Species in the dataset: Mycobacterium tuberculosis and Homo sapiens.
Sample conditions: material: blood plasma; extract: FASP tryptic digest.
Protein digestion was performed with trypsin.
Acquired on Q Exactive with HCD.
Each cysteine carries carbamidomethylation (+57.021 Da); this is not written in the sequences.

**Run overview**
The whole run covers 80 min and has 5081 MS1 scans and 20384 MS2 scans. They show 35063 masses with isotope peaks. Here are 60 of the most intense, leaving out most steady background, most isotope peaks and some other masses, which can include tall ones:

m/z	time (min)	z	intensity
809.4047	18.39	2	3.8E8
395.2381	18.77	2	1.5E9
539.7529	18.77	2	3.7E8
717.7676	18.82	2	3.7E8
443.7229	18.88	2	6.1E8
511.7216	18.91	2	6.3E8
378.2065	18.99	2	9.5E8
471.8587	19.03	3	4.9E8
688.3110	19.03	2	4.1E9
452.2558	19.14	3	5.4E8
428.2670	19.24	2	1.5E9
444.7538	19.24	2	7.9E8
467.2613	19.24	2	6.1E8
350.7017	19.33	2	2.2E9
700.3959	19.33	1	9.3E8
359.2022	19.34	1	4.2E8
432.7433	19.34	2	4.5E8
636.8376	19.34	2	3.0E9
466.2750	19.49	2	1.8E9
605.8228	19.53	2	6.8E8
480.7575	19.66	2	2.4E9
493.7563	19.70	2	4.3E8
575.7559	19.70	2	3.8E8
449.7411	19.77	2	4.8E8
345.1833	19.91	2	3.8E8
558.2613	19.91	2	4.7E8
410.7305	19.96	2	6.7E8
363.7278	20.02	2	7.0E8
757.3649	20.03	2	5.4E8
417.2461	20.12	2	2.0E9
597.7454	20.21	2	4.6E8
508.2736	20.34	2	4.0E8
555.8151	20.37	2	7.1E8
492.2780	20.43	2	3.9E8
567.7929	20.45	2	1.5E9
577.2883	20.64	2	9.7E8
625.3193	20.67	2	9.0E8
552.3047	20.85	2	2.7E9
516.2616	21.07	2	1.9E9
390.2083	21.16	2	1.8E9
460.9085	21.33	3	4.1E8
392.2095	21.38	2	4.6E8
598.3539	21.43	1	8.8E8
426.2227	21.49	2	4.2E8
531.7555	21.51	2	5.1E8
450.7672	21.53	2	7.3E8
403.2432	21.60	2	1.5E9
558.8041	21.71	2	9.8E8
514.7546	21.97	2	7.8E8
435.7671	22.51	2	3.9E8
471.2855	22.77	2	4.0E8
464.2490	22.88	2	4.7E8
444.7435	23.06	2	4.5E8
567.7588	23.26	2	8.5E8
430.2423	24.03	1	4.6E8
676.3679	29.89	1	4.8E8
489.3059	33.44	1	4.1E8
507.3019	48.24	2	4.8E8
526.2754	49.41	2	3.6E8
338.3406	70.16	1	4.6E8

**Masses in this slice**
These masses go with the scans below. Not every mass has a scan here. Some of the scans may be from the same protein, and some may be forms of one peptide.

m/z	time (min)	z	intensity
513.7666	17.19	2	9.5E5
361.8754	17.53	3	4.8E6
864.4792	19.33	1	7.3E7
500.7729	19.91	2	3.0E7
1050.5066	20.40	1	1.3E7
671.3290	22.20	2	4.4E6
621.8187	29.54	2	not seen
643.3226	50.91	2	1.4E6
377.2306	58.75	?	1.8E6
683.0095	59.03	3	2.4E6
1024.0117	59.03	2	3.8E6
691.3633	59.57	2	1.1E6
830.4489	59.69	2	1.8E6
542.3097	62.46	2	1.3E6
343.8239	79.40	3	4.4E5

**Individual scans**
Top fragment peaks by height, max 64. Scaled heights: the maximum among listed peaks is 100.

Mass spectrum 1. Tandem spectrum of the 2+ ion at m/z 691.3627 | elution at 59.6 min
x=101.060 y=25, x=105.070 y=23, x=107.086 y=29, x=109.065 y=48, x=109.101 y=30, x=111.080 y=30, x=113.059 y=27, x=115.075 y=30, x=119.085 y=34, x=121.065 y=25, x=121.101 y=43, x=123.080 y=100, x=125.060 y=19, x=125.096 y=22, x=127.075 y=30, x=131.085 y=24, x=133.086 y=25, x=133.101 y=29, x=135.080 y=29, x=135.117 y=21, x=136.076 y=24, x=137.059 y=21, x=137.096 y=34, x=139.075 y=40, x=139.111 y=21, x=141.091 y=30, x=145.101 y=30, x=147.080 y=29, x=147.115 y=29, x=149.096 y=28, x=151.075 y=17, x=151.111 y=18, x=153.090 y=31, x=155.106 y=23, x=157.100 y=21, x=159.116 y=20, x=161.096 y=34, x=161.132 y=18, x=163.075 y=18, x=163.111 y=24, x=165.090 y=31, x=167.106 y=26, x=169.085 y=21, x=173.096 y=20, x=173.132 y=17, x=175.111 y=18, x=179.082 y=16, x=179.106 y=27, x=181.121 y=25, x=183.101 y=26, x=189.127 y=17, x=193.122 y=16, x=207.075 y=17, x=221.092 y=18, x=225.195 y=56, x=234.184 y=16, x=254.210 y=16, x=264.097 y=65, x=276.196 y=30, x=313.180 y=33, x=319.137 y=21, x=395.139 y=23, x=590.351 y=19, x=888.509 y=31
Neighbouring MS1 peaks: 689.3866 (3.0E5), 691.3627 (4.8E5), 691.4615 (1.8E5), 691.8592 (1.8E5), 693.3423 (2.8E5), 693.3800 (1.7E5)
Peptide: (carb)-YGMVAQVTQTLK [0.35]
Source protein: Apolipoprotein B-100 (APOB, P04114), if the peptide is right
Explained peaks:
m/z 136.076: imm. Y
m/z 147.115: y(1)
m/z 179.082: a(1)
m/z 207.075: b(1)
m/z 264.097: b(2)
m/z 395.139: b(3)
m/z 590.351: y(5)
m/z 888.509: y(8)

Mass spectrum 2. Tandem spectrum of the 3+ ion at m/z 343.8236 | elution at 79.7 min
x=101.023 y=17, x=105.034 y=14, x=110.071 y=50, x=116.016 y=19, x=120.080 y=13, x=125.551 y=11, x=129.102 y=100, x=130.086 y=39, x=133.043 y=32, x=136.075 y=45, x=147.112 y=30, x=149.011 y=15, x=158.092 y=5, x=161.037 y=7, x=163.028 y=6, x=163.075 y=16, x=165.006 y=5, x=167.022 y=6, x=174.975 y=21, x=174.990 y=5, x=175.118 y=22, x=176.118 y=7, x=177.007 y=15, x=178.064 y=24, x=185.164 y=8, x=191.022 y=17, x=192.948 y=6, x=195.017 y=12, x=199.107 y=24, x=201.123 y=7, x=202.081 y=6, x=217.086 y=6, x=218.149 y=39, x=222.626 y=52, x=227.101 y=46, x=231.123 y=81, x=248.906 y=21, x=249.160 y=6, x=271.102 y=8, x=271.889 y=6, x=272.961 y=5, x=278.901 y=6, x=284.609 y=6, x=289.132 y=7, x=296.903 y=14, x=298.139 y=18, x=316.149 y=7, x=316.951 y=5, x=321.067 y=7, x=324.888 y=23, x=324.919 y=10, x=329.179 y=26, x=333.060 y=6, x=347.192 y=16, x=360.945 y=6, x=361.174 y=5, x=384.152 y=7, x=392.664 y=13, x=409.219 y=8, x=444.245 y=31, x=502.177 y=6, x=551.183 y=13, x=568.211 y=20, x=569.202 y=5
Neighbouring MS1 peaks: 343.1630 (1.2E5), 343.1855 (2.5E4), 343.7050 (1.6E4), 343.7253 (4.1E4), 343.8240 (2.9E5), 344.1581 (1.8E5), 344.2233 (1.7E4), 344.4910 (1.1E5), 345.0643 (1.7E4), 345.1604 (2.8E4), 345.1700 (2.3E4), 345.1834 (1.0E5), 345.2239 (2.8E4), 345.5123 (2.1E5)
Peptide: CCKHPEAK [0.99]
Source protein: Albumin (ALB, P02768)
Explained peaks:
m/z 110.071: imm. H
m/z 129.102: y(1)-H2O
m/z 130.086: y(1)-NH3
m/z 133.043: a(1)
m/z 147.112: y(1)
m/z 201.123: y(2)-NH3
m/z 218.149: y(2)
m/z 222.626: y(4) 2+
m/z 284.609: b(4)-H2O 2+
m/z 298.139: internal PEA
m/z 321.067: b(2)
m/z 329.179: y(3)-H2O
m/z 347.192: y(3)
m/z 444.245: y(4)
m/z 568.211: b(4)-H2O

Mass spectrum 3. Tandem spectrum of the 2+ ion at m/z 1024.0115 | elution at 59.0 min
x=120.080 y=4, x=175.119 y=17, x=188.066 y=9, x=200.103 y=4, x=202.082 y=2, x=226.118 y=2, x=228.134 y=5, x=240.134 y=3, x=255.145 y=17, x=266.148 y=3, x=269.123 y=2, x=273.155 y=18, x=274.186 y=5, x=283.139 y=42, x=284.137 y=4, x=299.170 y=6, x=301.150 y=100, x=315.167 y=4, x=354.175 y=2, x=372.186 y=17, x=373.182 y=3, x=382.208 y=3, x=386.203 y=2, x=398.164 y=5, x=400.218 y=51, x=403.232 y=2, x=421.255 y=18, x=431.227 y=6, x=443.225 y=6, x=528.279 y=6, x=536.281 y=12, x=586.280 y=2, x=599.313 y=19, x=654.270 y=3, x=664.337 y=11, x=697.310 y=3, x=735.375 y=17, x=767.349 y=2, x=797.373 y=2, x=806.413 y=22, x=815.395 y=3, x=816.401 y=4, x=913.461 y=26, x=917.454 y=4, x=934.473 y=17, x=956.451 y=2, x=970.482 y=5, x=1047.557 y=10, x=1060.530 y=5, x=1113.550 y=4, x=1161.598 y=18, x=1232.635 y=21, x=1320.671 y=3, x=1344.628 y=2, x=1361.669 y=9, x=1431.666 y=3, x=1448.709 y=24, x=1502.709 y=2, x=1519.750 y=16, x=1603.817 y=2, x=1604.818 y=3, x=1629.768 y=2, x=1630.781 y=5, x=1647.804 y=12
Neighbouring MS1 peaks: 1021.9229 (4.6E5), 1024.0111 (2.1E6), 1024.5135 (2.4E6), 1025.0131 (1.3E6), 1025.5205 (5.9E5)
Peptide: (carb)-GSLVQASEANLQAAQDFVR [0.90]
Source protein: Inter-alpha-trypsin inhibitor heavy chain H1 (ITIH1, P19827)
Explained peaks:
m/z 120.080: imm. F
m/z 175.119: y(1)
m/z 188.066: b(2)
m/z 200.103: internal QA
m/z 228.134: internal VQ
m/z 273.155: a(3)
m/z 274.186: y(2)
m/z 283.139: b(3)-H2O
m/z 299.170: internal VQA
m/z 301.150: b(3)
m/z 382.208: b(4)-H2O
m/z 386.203: internal VQAS
m/z 400.218: b(4)
m/z 421.255: y(3)
m/z 528.279: b(5)
m/z 536.281: y(4)
m/z 599.313: b(6)
m/z 664.337: y(5)
m/z 735.375: y(6)
m/z 797.373: b(8)-H2O
m/z 806.413: y(7)
m/z 815.395: b(8)
m/z 934.473: y(8)
m/z 1047.557: y(9)
m/z 1113.550: b(11)
m/z 1161.598: y(10)
m/z 1232.635: y(11)
m/z 1361.669: y(12)
m/z 1448.709: y(13)
m/z 1502.709: y(14)-NH3
m/z 1519.750: y(14)
m/z 1630.781: y(15)-NH3
m/z 1647.804: y(15)

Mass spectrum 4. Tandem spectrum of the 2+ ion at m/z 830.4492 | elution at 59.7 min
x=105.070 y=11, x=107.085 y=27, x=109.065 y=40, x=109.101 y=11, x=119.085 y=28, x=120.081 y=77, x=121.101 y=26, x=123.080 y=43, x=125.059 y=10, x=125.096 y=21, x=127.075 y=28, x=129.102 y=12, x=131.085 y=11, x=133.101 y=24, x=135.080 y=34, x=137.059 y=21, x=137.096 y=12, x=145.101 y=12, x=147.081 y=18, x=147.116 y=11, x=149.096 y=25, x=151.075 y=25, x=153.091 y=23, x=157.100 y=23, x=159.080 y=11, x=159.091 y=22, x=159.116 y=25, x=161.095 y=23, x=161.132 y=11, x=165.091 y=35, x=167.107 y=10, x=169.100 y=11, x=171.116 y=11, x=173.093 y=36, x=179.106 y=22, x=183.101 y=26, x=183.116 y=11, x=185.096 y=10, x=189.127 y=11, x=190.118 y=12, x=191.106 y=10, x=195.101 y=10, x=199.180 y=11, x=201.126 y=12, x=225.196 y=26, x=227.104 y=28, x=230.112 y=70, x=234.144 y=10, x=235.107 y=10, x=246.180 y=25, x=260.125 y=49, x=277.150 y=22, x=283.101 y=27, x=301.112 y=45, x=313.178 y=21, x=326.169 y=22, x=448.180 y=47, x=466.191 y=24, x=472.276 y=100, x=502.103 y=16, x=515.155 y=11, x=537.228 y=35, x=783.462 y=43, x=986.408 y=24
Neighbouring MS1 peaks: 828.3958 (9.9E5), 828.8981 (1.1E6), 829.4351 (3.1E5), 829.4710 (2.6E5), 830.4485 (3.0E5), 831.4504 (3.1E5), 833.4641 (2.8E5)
Peptide: (carb)-TSSFALNLPTLPEVK [0.40]
Source protein: Apolipoprotein B-100 (APOB, P04114), if the peptide is right
Explained peaks:
m/z 120.081: imm. F
m/z 129.102: y(1)-H2O
m/z 246.180: y(2)
m/z 301.112: b(3)-H2O
m/z 326.169: internal PEV
m/z 448.180: b(4)-H2O
m/z 466.191: b(4)
m/z 472.276: y(4)
m/z 537.228: b(5)
m/z 783.462: y(7)

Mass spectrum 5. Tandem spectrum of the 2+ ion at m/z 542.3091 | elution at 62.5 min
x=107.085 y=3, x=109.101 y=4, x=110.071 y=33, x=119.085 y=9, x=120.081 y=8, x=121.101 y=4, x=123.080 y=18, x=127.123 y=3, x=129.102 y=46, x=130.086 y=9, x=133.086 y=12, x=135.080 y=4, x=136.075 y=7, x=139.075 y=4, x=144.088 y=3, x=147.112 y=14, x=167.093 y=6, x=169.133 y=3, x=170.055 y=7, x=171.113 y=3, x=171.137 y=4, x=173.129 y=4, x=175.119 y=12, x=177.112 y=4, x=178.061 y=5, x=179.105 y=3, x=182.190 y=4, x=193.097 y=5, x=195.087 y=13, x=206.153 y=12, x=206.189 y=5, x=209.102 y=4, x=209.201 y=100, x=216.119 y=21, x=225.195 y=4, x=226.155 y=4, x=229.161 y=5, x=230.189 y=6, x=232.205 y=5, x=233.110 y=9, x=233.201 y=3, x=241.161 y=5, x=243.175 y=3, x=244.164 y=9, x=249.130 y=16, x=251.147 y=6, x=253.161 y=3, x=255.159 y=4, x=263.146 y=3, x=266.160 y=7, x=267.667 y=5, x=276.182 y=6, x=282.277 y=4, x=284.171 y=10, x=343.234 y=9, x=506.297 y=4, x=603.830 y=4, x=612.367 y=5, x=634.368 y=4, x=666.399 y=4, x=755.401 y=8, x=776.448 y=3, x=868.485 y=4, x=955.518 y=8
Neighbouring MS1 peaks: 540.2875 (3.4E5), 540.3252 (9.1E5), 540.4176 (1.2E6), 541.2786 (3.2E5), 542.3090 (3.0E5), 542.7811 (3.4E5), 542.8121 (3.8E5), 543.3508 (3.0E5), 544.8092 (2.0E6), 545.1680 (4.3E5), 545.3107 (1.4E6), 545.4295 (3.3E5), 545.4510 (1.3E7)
Peptide: KSISAALEHK [0.99]
Source protein: Apolipoprotein B-100 (APOB, P04114)
Explained peaks:
m/z 110.071: imm. H
m/z 129.102: y(1)-H2O
m/z 130.086: y(1)-NH3
m/z 147.112: y(1)
m/z 266.160: y(2)-H2O
m/z 284.171: y(2)
m/z 755.401: y(7)
m/z 868.485: y(8)
m/z 955.518: y(9)

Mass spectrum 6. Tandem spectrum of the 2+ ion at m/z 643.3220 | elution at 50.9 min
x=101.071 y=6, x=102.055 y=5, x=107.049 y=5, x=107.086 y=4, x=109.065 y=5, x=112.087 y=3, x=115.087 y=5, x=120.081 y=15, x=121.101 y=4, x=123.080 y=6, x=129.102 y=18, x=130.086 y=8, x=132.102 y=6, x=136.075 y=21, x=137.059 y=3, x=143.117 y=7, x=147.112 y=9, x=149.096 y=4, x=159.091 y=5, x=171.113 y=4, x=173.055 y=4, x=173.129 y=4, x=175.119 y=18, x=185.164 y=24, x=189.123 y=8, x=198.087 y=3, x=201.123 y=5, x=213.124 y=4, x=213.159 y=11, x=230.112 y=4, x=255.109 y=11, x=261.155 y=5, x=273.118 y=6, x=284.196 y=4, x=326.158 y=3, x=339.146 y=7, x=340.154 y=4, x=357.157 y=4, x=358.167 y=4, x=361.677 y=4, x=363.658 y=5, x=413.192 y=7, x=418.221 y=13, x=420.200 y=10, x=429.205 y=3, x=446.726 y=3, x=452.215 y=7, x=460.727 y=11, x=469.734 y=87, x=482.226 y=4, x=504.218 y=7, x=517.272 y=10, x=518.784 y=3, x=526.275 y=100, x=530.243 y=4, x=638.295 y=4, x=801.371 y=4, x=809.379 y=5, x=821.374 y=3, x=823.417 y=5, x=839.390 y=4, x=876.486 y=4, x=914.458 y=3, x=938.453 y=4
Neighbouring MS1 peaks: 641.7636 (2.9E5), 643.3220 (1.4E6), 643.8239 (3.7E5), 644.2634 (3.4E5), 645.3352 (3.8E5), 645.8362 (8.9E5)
Peptide: (carb)-ATGVLYDYVNK [0.40]
Source protein: Apolipoprotein B-100 (APOB, P04114), if the peptide is right
Explained peaks:
m/z 129.102: y(1)-H2O
m/z 130.086: y(1)-NH3
m/z 136.075: imm. Y
m/z 147.112: y(1)
m/z 198.087: b(2)-H2O
m/z 255.109: b(3)-H2O
m/z 261.155: y(2)
m/z 273.118: b(3)
m/z 801.371: y(6)
m/z 914.458: y(7)

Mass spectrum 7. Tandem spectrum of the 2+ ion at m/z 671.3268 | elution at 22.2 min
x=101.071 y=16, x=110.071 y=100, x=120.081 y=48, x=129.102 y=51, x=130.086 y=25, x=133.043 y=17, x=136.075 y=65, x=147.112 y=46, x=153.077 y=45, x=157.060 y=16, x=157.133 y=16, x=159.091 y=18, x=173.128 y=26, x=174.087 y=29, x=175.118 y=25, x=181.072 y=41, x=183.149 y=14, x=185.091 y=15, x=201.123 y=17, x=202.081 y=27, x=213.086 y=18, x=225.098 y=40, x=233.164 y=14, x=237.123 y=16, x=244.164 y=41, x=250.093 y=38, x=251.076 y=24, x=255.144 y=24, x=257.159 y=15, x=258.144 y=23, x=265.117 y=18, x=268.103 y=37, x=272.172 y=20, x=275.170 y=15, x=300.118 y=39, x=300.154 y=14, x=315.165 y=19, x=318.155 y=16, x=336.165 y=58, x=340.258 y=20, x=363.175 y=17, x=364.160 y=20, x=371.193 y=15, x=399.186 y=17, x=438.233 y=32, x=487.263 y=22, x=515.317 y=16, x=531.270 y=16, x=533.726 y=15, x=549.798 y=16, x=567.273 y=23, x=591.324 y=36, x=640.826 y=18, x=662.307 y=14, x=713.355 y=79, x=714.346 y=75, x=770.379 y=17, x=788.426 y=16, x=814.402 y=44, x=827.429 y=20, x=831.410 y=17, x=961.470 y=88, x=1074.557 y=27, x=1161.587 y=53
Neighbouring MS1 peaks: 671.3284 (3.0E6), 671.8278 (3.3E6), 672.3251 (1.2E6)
Peptide: (carb)-HSIFTPETNPR [0.90]
Source protein: Plasminogen (PLG, P00747)
Explained peaks:
m/z 110.071: imm. H
m/z 120.081: imm. F
m/z 153.077: a(1)
m/z 175.118: y(1)
m/z 181.072: b(1)
m/z 250.093: b(2)-H2O
m/z 255.144: y(2)-NH3
m/z 268.103: b(2)
m/z 272.172: y(2)
m/z 363.175: b(3)-H2O
m/z 487.263: y(4)
m/z 713.355: y(6)
m/z 814.402: y(7)
m/z 961.470: y(8)
m/z 1074.557: y(9)
m/z 1161.587: y(10)

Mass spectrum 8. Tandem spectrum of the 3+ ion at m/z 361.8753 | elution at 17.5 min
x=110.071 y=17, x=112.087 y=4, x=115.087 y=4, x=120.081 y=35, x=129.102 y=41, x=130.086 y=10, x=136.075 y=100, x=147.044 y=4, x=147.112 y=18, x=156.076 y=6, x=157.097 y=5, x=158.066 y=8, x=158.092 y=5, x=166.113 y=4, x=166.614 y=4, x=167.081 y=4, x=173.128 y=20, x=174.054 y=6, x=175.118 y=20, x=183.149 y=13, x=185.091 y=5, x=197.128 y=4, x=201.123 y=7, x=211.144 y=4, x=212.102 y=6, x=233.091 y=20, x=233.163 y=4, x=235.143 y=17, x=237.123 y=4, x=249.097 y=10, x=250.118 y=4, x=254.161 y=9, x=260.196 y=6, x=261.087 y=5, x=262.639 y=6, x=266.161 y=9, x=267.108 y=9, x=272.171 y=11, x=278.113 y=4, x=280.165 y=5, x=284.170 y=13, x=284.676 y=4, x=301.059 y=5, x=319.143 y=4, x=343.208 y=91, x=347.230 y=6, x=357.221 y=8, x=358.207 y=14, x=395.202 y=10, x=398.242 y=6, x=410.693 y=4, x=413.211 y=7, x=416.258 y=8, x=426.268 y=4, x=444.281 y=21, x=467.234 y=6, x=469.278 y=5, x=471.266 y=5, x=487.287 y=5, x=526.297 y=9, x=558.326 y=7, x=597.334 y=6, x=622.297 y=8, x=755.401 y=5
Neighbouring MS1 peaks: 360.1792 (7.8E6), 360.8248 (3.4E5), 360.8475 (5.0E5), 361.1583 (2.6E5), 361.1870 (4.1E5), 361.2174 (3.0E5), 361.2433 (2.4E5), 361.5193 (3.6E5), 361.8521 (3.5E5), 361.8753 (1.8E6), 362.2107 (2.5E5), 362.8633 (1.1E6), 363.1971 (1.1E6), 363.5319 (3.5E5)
The same neutral mass as scan 5, at another charge, but 45 min earlier. The peaks in common include that scan's y(1), y(2) and y(7).
Peptide: KSISAALEHK [0.99]
Source protein: Apolipoprotein B-100 (APOB, P04114)
Explained peaks:
m/z 110.071: imm. H
m/z 129.102: y(1)-H2O
m/z 130.086: y(1)-NH3
m/z 147.112: y(1)
m/z 235.143: b(5)-H2O 2+
m/z 266.161: y(2)-H2O
m/z 284.170: y(2)
m/z 395.202: y(3)-H2O
m/z 398.242: b(4)-H2O
m/z 413.211: y(3)
m/z 469.278: b(5)-H2O
m/z 487.287: b(5)
m/z 526.297: y(4)
m/z 558.326: b(6)
m/z 597.334: y(5)
m/z 755.401: y(7)

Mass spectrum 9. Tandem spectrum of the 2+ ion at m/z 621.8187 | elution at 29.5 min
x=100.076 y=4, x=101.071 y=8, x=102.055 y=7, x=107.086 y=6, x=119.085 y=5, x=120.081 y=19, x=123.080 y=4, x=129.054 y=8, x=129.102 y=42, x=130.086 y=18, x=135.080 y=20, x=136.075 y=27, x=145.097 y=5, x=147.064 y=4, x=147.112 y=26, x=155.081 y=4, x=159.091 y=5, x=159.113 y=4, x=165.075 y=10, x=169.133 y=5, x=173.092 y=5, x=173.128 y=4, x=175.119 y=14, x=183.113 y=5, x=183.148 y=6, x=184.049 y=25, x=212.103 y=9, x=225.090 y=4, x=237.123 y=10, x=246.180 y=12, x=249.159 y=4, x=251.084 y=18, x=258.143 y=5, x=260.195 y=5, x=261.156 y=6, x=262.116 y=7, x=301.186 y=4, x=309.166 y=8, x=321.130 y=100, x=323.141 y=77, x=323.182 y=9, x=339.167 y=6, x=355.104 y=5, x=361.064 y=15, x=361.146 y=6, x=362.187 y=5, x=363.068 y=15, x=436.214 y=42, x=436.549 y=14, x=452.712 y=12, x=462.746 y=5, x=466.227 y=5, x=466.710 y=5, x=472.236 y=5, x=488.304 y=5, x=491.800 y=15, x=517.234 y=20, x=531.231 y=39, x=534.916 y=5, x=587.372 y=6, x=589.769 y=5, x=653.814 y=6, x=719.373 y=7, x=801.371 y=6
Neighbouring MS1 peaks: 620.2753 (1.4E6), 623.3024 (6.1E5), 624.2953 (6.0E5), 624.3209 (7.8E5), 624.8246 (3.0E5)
Peptide: ATGVLYDYVNK [0.90]
Source protein: Apolipoprotein B-100 (APOB, P04114)
Explained peaks:
m/z 129.102: y(1)-H2O
m/z 130.086: y(1)-NH3
m/z 136.075: imm. Y
m/z 145.097: a(2)
m/z 147.112: y(1)
m/z 155.081: b(2)-H2O
m/z 173.092: b(2)
m/z 212.103: b(3)-H2O
m/z 261.156: y(2)
m/z 801.371: y(6)

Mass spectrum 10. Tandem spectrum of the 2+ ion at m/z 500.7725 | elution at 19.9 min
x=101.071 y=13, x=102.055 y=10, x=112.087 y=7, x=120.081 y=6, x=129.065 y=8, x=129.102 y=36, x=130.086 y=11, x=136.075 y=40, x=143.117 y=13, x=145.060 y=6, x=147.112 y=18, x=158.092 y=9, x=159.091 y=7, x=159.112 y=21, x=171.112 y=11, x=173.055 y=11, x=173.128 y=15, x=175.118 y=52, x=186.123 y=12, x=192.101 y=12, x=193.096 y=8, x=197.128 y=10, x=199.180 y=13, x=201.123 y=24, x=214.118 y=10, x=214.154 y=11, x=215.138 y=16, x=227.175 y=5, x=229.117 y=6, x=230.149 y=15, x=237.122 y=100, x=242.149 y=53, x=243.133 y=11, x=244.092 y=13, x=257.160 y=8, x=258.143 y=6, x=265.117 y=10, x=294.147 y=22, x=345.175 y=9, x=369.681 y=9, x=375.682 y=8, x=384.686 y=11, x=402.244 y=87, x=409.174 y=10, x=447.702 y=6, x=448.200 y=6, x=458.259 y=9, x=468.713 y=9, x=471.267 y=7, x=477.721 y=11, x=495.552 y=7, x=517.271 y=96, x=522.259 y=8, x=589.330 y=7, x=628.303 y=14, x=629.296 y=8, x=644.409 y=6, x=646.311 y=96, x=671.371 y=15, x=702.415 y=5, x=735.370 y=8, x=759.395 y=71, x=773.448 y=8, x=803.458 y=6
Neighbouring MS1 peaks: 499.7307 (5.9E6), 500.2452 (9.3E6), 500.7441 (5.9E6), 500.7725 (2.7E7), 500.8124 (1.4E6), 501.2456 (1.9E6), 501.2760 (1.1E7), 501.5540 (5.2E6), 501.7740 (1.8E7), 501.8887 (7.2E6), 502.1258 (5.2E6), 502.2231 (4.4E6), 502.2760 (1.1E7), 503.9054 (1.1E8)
Peptide: QILEDLNR [0.35]; else QIELDLNR [0.10]
These differ by one swap of neighbours.
Explained peaks (first sequence):
m/z 101.071: a(1)
m/z 102.055: imm. E
m/z 112.087: imm. R-NH3
m/z 158.092: y(1)-NH3
m/z 175.118: y(1)
m/z 199.180: internal IL-CO
m/z 201.123: internal DL-CO
m/z 214.154: a(2)
m/z 215.138: internal LE-CO
m/z 227.175: internal IL
m/z 229.117: internal DL
m/z 242.149: b(2)
m/z 243.133: internal LE
m/z 402.244: y(3)
m/z 517.271: y(4)
m/z 628.303: y(5)-H2O
m/z 646.311: y(5)
m/z 759.395: y(6)

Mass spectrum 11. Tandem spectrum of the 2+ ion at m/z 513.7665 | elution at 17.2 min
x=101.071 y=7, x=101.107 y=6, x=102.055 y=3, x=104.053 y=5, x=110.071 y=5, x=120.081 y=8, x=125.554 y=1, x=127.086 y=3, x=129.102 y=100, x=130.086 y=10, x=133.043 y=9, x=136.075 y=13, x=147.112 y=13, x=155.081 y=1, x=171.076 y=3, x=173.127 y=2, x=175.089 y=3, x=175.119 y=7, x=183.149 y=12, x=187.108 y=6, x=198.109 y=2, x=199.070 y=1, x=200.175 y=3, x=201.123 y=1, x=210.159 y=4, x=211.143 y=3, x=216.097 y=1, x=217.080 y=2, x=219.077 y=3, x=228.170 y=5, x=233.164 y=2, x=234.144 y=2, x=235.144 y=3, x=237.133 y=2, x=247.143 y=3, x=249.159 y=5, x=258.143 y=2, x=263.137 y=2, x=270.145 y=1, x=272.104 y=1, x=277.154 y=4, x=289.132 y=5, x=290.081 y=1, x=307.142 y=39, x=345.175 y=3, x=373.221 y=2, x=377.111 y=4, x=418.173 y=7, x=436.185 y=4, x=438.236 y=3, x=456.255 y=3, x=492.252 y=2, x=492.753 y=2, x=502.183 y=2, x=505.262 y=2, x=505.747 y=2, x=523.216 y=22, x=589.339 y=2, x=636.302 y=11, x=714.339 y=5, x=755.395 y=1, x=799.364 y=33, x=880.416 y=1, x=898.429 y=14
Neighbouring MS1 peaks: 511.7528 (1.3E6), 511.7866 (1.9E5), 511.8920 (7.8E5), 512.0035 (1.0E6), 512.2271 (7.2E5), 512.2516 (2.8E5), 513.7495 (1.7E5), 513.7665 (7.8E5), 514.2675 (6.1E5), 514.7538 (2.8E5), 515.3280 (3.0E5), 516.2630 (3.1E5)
Peptide: KVYLSECK [0.99]
Source protein: Plasminogen (PLG, P00747)
Explained peaks:
m/z 101.107: a(1)
m/z 102.055: imm. E
m/z 129.102: y(1)-H2O
m/z 130.086: y(1)-NH3
m/z 133.043: imm. C(cam)
m/z 136.075: imm. Y
m/z 147.112: y(1)
m/z 173.127: internal LS-CO
m/z 199.070: internal SE-H2O
m/z 200.175: a(2)
m/z 201.123: internal LS
m/z 210.159: b(2)-H2O
m/z 211.143: b(2)-NH3
m/z 217.080: internal SE
m/z 228.170: b(2)
m/z 235.144: internal VY-CO
m/z 249.159: internal YL-CO
m/z 263.137: internal VY
m/z 277.154: internal YL
m/z 289.132: y(2)-H2O
m/z 290.081: internal EC
m/z 307.142: y(2)
m/z 373.221: b(3)-H2O
m/z 377.111: internal SEC
m/z 418.173: y(3)-H2O
m/z 436.185: y(3)
m/z 523.216: y(4)
m/z 636.302: y(5)
m/z 799.364: y(6)
m/z 880.416: b(7)
m/z 898.429: y(7)

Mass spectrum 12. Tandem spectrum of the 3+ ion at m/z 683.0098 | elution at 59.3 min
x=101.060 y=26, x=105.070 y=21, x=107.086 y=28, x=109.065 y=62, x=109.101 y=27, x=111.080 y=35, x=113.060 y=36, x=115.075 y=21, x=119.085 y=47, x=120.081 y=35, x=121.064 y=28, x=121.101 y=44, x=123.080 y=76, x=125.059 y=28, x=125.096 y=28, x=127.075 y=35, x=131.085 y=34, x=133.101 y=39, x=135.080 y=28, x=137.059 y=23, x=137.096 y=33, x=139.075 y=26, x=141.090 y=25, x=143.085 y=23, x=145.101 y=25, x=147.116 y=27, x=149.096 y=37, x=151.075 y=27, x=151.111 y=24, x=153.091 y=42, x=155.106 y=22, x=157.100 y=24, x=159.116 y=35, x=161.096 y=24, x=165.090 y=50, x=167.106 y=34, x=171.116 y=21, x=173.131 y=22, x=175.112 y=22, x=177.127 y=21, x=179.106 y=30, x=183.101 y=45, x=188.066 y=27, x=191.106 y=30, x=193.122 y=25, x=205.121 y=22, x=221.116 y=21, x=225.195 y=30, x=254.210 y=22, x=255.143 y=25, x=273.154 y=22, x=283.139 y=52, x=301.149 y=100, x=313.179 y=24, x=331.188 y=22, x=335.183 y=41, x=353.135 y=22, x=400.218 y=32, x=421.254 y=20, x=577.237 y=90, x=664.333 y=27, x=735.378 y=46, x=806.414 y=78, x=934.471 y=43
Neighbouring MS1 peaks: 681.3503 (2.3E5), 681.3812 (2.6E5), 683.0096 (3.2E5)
Peptide: (carb)-GSLVQASEANLQAAQDFVR [0.40]
Source protein: Inter-alpha-trypsin inhibitor heavy chain H1 (ITIH1, P19827), if the peptide is right
Explained peaks:
m/z 120.081: imm. F
m/z 188.066: b(2)
m/z 273.154: a(3)
m/z 283.139: b(3)-H2O
m/z 301.149: b(3)
m/z 400.218: b(4)
m/z 421.254: y(3)
m/z 664.333: y(5)
m/z 735.378: y(6)
m/z 806.414: y(7)
m/z 934.471: y(8)

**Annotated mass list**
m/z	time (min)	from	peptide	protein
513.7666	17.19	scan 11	KVYLSECK	PLG
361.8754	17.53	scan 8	KSISAALEHK	APOB
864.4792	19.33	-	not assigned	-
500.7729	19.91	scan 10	QILEDLNR (only a guess)	-
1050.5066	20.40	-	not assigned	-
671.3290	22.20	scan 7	(carb)-HSIFTPETNPR	PLG
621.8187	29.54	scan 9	ATGVLYDYVNK	APOB
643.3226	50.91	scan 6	(carb)-ATGVLYDYVNK (only a guess)	APOB, if the peptide is right
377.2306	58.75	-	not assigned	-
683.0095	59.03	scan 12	(carb)-GSLVQASEANLQAAQDFVR (only a guess)	ITIH1, if the peptide is right
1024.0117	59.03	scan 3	(carb)-GSLVQASEANLQAAQDFVR	ITIH1
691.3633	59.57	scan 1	(carb)-YGMVAQVTQTLK (only a guess)	APOB, if the peptide is right
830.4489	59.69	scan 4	(carb)-TSSFALNLPTLPEVK (only a guess)	APOB, if the peptide is right
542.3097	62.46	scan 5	KSISAALEHK	APOB
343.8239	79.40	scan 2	CCKHPEAK	ALB

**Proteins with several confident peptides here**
- Scans 5, 8 and 9: 2 peptides of Apolipoprotein B-100 (APOB, P04114). These scans cover residues 1958-1967 and 4077-4087 of its 4563 residues. Scans 1, 4 and 6 may belong here too.
- Scans 7 and 11: 2 peptides of Plasminogen (PLG, P00747). These scans cover residues 97-104 and 513-523 of its 810 residues.